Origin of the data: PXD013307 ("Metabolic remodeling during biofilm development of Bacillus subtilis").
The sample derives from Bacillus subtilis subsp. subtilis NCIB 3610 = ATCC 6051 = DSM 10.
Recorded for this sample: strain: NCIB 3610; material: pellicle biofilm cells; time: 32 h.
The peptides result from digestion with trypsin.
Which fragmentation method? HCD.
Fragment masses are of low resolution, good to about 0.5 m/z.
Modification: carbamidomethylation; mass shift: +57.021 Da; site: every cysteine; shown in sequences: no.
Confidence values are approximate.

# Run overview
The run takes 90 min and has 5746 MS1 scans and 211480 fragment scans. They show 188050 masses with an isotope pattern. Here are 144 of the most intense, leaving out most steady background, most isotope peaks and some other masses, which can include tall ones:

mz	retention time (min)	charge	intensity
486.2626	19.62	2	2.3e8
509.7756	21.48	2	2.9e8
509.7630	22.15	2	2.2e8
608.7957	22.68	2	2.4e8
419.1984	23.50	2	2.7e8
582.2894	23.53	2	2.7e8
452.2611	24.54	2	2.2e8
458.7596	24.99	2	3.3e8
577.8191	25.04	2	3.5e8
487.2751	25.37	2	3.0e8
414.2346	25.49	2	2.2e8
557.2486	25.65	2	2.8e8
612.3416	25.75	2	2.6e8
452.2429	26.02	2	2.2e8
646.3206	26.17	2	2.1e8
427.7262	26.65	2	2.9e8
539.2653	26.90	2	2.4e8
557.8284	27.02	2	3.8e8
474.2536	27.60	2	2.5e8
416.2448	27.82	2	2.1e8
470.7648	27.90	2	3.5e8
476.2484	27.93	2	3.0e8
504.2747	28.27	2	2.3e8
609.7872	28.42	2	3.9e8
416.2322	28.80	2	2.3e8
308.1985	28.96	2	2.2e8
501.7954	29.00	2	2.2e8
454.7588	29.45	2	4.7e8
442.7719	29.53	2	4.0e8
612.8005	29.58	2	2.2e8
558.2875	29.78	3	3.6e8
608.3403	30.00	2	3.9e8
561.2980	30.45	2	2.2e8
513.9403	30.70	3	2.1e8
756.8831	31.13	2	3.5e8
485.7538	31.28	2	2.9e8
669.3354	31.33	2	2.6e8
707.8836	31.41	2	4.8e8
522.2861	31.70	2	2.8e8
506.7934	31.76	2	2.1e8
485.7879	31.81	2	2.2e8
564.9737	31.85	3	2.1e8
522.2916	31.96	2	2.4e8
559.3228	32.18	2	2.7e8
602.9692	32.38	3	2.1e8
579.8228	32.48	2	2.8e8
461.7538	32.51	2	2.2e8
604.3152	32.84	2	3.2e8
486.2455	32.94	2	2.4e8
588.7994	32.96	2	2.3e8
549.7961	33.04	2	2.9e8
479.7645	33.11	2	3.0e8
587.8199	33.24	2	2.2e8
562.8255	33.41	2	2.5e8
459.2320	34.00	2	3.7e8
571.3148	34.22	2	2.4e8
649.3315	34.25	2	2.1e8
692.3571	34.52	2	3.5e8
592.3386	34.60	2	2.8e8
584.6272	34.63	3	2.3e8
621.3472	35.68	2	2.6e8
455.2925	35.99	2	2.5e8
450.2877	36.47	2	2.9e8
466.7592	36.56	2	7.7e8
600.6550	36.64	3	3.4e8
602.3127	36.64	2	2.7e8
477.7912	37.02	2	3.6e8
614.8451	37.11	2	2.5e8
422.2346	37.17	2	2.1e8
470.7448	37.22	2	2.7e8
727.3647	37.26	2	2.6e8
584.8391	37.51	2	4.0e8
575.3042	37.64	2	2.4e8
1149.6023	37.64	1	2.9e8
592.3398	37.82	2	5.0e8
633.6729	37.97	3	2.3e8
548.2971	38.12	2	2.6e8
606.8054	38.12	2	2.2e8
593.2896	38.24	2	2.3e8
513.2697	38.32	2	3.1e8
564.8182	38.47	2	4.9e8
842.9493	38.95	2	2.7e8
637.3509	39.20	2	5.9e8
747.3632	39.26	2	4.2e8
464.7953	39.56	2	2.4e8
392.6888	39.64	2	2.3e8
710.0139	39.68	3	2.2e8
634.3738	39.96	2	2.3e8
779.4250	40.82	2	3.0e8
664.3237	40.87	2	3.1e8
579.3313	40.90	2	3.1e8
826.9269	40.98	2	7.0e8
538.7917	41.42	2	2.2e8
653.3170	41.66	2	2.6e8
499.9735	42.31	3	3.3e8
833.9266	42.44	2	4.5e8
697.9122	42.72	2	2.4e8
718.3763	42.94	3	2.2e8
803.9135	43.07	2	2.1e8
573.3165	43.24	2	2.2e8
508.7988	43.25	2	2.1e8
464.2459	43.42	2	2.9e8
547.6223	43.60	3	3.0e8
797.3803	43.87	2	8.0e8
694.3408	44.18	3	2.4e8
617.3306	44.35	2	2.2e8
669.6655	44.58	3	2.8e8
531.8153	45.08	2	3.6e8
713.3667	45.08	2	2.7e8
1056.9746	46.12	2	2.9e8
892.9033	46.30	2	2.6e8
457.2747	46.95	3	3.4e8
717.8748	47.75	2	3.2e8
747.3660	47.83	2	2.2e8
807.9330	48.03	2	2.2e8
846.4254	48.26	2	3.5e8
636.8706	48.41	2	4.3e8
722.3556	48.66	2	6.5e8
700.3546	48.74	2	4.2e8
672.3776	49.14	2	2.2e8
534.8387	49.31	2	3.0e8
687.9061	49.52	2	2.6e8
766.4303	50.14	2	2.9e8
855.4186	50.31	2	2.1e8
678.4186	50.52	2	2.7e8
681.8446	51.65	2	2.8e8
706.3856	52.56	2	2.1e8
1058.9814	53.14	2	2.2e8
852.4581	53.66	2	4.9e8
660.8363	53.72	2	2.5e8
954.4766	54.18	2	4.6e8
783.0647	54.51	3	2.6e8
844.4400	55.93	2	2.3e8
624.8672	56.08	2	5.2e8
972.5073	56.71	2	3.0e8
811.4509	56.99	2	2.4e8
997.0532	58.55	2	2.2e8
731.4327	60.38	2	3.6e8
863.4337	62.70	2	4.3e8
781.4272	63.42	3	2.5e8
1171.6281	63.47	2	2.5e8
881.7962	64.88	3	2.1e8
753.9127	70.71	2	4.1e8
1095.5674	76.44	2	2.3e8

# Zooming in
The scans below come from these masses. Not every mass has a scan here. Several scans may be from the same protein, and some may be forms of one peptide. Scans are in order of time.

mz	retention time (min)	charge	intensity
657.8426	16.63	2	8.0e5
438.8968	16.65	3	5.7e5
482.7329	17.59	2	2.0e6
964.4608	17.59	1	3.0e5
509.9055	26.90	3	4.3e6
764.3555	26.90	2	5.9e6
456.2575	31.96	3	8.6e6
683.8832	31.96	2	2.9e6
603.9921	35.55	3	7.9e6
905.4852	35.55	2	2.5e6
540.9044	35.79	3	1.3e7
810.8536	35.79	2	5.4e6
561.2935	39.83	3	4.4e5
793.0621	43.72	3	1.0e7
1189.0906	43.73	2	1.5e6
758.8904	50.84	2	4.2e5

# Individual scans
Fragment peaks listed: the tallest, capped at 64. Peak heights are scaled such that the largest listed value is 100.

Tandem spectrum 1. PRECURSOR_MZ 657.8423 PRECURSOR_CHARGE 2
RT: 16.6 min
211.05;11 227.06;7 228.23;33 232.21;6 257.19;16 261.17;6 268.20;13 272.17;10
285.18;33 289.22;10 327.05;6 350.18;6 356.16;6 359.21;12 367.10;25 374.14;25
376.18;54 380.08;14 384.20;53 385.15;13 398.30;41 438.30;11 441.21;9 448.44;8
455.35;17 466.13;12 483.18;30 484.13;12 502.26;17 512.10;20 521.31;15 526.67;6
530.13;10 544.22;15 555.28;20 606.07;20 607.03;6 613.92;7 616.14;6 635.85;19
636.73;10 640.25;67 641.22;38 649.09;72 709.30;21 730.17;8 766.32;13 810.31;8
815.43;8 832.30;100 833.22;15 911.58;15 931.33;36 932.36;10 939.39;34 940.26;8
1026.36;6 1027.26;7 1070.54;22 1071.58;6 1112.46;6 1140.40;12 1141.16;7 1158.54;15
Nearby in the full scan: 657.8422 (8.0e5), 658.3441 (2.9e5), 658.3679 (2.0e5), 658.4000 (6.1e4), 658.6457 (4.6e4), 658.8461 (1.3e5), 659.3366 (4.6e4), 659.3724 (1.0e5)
Top candidate: VQRVPETESGGR (99%)
Peak identities:
211.05	b2-NH3
228.23	b2
232.21	y2
289.22	y3
356.16	a3
367.10	b3-NH3
376.18	y4
384.20	b3
385.15	b3 isotope
466.13	b4-NH3 or y9++
483.18	b4
484.13	b4 isotope
544.22	y10++
606.07	y6
607.03	y6 isotope
649.09	precursor-H2O++
709.30	b6
810.31	b7
832.30	y8
833.22	y8 isotope
931.33	y9
932.36	y9 isotope
939.39	b8
940.26	b8 isotope
1026.36	b9
1112.46	a11
1140.40	b11

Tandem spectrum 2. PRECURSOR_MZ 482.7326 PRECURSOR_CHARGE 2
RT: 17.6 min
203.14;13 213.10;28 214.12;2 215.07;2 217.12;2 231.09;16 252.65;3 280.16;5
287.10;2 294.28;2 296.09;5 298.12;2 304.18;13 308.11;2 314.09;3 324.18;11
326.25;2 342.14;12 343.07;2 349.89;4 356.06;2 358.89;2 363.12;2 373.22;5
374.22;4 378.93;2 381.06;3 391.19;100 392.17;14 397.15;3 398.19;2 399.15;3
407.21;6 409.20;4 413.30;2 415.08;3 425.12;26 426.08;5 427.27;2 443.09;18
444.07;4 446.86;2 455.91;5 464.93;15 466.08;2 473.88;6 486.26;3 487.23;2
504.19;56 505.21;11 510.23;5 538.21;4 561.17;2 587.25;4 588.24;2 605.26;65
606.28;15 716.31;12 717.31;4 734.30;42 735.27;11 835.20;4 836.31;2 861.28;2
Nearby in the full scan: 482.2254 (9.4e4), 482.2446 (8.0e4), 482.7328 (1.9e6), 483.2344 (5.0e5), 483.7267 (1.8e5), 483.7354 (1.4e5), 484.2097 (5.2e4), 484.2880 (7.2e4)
Top candidate: ETETLSER (99%)
Peak identities:
203.14	a2
213.10	b2-H2O
231.09	b2
252.65	y4++
287.10	y2-NH3
304.18	y2
342.14	b3-H2O
373.22	y3-H2O
391.19	y3
392.17	y3 isotope
443.09	b4-H2O
444.07	b4-H2O isotope
486.26	y4-H2O
504.19	y4
505.21	y4 isotope
587.25	y5-H2O
605.26	y5
606.28	y5 isotope
716.31	y6-H2O
734.30	y6
735.27	y6 isotope

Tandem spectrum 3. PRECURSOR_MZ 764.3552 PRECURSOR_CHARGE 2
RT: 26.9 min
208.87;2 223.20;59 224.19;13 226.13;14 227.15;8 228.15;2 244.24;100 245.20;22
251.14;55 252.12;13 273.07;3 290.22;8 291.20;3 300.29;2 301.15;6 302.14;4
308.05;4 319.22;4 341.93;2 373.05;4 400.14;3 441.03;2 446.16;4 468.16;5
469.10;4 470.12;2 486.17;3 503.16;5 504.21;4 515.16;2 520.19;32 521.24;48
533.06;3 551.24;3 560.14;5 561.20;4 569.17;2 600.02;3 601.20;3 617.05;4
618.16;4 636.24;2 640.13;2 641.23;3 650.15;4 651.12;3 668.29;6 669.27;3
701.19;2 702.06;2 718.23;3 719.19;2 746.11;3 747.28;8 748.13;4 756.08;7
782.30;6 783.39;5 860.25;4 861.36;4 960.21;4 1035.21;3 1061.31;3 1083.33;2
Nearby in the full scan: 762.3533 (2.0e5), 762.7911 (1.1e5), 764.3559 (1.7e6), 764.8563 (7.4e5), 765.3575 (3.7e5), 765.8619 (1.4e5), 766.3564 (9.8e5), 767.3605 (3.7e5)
Top candidate: HLGCTVNWNSDPK (99%)
Peak identities:
223.20	a2
226.13	y2-H2O
244.24	y2
251.14	b2
290.22	b3-H2O
308.05	b3
446.16	y4
468.16	b4
551.24	b5-H2O
569.17	b5
668.29	b6
669.27	b6 isotope
782.30	b7

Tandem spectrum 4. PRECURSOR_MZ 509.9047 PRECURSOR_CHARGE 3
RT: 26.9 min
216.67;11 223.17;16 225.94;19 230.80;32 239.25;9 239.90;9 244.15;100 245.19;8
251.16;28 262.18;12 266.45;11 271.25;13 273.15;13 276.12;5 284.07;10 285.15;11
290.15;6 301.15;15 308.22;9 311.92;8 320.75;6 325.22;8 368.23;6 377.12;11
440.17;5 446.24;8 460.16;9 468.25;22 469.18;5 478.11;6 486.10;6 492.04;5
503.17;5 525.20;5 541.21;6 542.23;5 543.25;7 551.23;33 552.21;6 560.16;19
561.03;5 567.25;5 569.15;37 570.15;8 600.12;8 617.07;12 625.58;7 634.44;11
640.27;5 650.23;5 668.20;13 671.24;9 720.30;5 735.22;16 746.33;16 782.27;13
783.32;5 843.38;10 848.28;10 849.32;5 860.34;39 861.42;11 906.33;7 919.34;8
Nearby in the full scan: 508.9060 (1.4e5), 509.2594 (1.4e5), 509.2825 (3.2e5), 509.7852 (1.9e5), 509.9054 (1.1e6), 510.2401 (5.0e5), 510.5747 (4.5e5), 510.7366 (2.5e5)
Same neutral mass as scan 3, at another charge and at about the same time. Recurring here: scan 3's b2, b3, b4, b5, b6, b7, y2 and y4.
Top candidate: HLGCTVNWNSDPK (99%)
Peak identities:
223.17	a2
244.15	y2
251.16	b2
285.15	b5++
290.15	b3-H2O
308.22	b3
446.24	y4
468.25	b4
469.18	b4 isotope
543.25	y5-NH3
551.23	b5-H2O
552.21	b5-H2O isotope
560.16	y5
561.03	y5 isotope
569.15	b5
570.15	b5 isotope
650.23	b6-H2O
668.20	b6
746.33	y6
782.27	b7
783.32	b7 isotope
860.34	y7
861.42	y7 isotope

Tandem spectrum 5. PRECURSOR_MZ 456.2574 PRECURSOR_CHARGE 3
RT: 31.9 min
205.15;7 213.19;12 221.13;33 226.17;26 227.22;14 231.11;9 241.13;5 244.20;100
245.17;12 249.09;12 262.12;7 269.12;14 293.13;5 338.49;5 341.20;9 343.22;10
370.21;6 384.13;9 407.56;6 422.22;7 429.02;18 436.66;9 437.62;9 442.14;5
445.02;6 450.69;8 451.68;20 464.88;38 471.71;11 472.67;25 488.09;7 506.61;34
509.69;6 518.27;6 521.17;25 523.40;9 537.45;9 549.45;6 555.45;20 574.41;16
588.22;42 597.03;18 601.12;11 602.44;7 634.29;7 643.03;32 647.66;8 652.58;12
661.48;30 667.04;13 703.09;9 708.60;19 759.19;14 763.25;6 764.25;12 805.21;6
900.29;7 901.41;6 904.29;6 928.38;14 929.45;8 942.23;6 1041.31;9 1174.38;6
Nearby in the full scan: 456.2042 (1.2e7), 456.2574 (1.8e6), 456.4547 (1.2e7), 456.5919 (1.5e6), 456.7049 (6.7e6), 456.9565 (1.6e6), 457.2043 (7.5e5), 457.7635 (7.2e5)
Top candidate: VLLIPKDPNDDK (99%)
Peak identities:
213.19	b2
244.20	y2-H2O
262.12	y2
343.22	y6-H2O++
464.88	y8++
518.27	b5-H2O
521.17	y9++
588.22	y5
634.29	y11++
703.09	y6
928.38	y8
929.45	y8 isotope
1041.31	y9

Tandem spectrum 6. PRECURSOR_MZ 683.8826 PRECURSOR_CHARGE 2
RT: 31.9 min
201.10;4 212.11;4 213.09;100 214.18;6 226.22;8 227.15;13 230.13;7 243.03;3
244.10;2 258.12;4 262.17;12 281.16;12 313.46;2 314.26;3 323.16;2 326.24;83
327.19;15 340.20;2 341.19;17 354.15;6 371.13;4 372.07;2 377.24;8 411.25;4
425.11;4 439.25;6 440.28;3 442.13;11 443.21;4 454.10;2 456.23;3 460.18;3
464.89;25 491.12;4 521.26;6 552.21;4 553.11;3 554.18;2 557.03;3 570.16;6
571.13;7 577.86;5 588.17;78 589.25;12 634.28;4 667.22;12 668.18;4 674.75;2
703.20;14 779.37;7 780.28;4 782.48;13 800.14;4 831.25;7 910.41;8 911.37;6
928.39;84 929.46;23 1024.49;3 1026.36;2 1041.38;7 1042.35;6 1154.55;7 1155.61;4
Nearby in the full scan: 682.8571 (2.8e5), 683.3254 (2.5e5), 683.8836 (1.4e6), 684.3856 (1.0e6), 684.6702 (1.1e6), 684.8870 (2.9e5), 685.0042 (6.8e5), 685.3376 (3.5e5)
Same neutral mass as scan 5, in a different charge state and at about the same time. Recurring here: scan 5's b2, y2, y5, y6, y8, y8++ and y9.
Top candidate: VLLIPKDPNDDK (99%)
Peak identities:
213.09	b2
262.17	y2
326.24	b3
377.24	y3
411.25	a4
439.25	b4
464.89	y8++
491.12	y4
570.16	y5-H2O
571.13	y5-NH3
588.17	y5
589.25	y5 isotope
703.20	y6
779.37	b7
780.28	b7 isotope
831.25	y7
910.41	y8-H2O
928.39	y8
929.46	y8 isotope
1024.49	y9-NH3
1041.38	y9
1154.55	y10
1155.61	y10 isotope

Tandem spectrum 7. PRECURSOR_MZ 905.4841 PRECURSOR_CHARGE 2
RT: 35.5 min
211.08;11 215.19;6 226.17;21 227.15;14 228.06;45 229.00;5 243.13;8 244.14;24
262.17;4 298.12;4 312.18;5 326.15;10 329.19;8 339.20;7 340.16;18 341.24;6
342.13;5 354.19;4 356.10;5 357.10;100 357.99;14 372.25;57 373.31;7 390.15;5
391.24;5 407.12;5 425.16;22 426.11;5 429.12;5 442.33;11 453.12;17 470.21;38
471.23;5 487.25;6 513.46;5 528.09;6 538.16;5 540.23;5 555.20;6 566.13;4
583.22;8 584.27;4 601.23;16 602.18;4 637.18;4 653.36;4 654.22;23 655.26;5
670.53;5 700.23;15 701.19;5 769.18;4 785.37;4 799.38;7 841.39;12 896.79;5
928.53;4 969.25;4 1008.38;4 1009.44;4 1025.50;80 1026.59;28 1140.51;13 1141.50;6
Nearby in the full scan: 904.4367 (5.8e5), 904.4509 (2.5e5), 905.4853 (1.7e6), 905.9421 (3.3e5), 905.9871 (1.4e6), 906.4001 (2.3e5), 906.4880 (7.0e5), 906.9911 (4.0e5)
Top candidate: LNELLSDPEVVNDPKK (95%)
Peak identities:
211.08	b2-NH3
228.06	b2
329.19	a3
339.20	b3-H2O
340.16	b3-NH3
354.19	y3-H2O
357.10	b3
357.99	b3 isotope
372.25	y3
373.31	y3 isotope
442.33	a4
453.12	b4-NH3
470.21	b4
471.23	b4 isotope
487.25	y4
555.20	a5
583.22	b5 or y5-H2O
601.23	y5
602.18	y5 isotope
653.36	b6-NH3
700.23	y6
701.19	y6 isotope
785.37	b7
799.38	y7
928.53	y8
1008.38	y9-NH3
1025.50	y9
1026.59	y9 isotope
1140.51	y10
1141.50	y10 isotope

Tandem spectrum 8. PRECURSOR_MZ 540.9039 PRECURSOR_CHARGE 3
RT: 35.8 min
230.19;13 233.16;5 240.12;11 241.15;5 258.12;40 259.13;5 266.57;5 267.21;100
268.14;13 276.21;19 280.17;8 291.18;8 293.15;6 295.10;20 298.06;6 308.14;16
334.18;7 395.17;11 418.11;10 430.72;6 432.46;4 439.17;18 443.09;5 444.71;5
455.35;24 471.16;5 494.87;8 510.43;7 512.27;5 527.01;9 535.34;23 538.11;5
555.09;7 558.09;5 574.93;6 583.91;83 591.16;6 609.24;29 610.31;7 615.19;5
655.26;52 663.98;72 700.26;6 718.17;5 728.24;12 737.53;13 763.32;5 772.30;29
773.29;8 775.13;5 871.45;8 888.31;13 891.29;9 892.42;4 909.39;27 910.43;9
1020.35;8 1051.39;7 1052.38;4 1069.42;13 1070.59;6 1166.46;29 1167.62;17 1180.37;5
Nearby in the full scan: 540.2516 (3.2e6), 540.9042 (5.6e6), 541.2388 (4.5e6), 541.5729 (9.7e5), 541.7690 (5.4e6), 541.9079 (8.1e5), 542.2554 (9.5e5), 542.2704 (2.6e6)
Top candidate: FFCPCHYGLYEK (99%)
Peak identities:
258.12	y2-H2O
267.21	a2
276.21	y2
295.10	b2
439.17	y3
455.35	y7++
535.34	y8++ or b8++
583.91	y9++
609.24	y5
610.31	y5 isotope
655.26	y10-H2O++ or y10-NH3++
663.98	y10++
728.24	y11-H2O++
737.53	y11++ or b11++
772.30	y6
773.29	y6 isotope
909.39	y7
910.43	y7 isotope
1069.42	y8 or b8
1166.46	y9
1167.62	y9 isotope

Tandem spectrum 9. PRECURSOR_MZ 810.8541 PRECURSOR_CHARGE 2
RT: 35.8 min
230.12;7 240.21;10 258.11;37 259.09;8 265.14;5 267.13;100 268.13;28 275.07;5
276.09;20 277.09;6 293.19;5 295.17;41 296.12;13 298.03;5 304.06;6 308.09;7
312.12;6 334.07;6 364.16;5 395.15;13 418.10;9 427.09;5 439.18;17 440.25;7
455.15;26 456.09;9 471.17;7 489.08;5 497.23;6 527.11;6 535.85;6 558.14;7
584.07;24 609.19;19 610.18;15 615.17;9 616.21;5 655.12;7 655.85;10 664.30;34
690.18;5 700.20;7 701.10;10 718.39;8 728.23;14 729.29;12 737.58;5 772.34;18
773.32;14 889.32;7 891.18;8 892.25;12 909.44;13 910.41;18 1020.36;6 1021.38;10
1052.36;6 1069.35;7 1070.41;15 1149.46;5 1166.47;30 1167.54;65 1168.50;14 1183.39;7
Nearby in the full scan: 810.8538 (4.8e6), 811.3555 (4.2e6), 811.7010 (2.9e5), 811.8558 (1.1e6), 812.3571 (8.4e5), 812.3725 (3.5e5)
Same neutral mass as scan 8, at another charge and at about the same time. The peaks in common include scan 8's b2, y2, y3, y5, y6, y7, y9 and y9++.
Top candidate: FFCPCHYGLYEK (99%)
Peak identities:
258.11	y2-H2O
267.13	a2
276.09	y2
295.17	b2
427.09	a3
439.18	y3
440.25	y3 isotope
455.15	b3
456.09	b3 isotope
584.07	y9++
609.19	y5
728.23	y11-H2O++
772.34	y6
909.44	y7
1149.46	y9-NH3
1166.47	y9

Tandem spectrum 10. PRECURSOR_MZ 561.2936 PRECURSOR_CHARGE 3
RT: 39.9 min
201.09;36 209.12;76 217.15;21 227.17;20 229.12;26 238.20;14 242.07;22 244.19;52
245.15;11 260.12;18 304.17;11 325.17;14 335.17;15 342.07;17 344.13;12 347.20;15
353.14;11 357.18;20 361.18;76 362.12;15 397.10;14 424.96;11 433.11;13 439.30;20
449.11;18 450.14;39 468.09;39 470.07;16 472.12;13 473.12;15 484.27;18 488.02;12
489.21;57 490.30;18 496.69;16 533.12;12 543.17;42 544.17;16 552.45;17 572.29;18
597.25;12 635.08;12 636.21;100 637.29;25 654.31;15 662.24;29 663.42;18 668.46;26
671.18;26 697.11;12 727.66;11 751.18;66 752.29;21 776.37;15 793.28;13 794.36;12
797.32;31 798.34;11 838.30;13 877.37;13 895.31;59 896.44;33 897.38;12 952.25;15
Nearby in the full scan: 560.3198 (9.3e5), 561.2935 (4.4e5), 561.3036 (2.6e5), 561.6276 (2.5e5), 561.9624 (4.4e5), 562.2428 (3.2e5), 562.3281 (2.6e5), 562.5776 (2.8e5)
Relative to scan 7, this peptide measures about 128.09 Da lighter. Recurring here: that scan's b3. Shifted by that mass: that scan's y3 to 244.19 (y2 here), y5 to 473.12 (y4 here), y6 to 572.29 (y5 here), y7 to 671.18 (y6 here).
Top candidate: LNELLSDPEVVNDPK (90%)
Peak identities:
227.17	y2-NH3
244.19	y2
357.18	b3
473.12	y4
572.29	y5
671.18	y6

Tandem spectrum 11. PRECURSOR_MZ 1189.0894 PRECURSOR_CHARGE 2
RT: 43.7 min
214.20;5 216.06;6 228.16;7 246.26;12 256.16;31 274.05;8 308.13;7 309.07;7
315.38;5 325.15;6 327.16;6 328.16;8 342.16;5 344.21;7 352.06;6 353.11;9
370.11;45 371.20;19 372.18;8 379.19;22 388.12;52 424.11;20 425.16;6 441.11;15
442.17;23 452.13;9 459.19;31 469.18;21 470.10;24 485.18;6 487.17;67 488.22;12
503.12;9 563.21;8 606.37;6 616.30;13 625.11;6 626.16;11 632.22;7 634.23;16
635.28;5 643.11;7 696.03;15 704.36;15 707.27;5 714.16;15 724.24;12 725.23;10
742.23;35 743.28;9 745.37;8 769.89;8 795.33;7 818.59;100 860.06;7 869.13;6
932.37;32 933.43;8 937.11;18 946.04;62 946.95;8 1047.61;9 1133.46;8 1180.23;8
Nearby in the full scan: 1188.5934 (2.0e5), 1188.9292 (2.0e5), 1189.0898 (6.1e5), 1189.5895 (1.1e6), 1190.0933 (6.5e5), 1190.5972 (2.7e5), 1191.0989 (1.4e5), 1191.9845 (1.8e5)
Top candidate: DGTNVPGTPPLAPLDHYEQEVK (99%)
Peak identities:
228.16	y2-H2O
246.26	y2
256.16	b3-H2O
274.05	b3
370.11	b4-H2O
388.12	b4
459.19	a5
469.18	b5-H2O
470.10	b5-NH3
485.18	y4-H2O
487.17	b5
488.22	b5 isotope
503.12	y4
632.22	y5
724.24	b8-H2O
742.23	b8
743.28	b8 isotope
769.89	y13++
795.33	y6
818.59	y14++
869.13	y15++
932.37	y7
933.43	y7 isotope
937.11	y17-H2O++
946.04	y17++
1047.61	y8
1180.23	precursor-H2O++

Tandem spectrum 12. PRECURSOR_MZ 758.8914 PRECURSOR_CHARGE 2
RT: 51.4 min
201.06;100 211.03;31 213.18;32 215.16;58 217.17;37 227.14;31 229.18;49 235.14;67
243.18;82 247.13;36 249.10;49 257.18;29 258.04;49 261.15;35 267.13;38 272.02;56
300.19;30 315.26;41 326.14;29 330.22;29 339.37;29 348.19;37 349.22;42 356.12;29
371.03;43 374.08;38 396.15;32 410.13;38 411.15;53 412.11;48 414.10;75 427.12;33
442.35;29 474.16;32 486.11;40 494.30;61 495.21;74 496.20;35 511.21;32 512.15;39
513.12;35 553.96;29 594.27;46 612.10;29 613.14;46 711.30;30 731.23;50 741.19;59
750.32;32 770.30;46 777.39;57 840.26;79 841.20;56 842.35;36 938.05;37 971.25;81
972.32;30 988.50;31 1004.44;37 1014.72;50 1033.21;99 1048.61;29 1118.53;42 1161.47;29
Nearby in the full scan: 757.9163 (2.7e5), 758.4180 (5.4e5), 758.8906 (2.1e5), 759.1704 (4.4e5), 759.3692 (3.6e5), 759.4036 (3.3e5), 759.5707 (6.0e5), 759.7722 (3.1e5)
Top candidate: EIIFMITGSGAYSK (90%)
Peak identities:
215.16	a2
243.18	b2
326.14	y7-H2O++
356.12	b3
442.35	y9++
612.10	y6
750.32	precursor-H2O++
770.30	y8
1014.72	y10
1161.47	y11

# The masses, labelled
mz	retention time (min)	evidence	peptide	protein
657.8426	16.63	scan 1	VQRVPETESGGR	prfA
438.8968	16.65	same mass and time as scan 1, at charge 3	VQRVPETESGGR	prfA
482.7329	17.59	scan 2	ETETLSER	prfA
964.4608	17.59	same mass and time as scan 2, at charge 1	ETETLSER	prfA
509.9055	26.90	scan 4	HLGCTVNWNSDPK	qcrA
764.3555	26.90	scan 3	HLGCTVNWNSDPK	qcrA
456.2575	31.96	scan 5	VLLIPKDPNDDK	prfA
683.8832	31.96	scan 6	VLLIPKDPNDDK	prfA
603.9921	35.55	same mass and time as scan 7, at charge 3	LNELLSDPEVVNDPKK	prfA
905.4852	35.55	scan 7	LNELLSDPEVVNDPKK	prfA
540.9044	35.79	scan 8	FFCPCHYGLYEK	qcrA
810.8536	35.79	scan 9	FFCPCHYGLYEK	qcrA
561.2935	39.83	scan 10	LNELLSDPEVVNDPK	prfA
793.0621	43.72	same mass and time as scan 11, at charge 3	DGTNVPGTPPLAPLDHYEQEVK	qcrA
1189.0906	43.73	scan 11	DGTNVPGTPPLAPLDHYEQEVK	qcrA
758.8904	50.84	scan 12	EIIFMITGSGAYSK	prfA

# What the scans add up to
- Scans 1, 2, 5, 6, 7, 10 and 12: 6 peptides of Peptide chain release factor 1 (prfA, P45872). These scans cover residues 15-30, 87-94, 97-108, 160-173 and 183-194 of its 356 residues.
- Scans 3, 4, 8, 9 and 11: 3 peptides of Menaquinol:cytochrome c reductase iron-sulfur subunit (qcrA, P46911). These scans cover residues 102-114 and 119-152 of its 167 residues.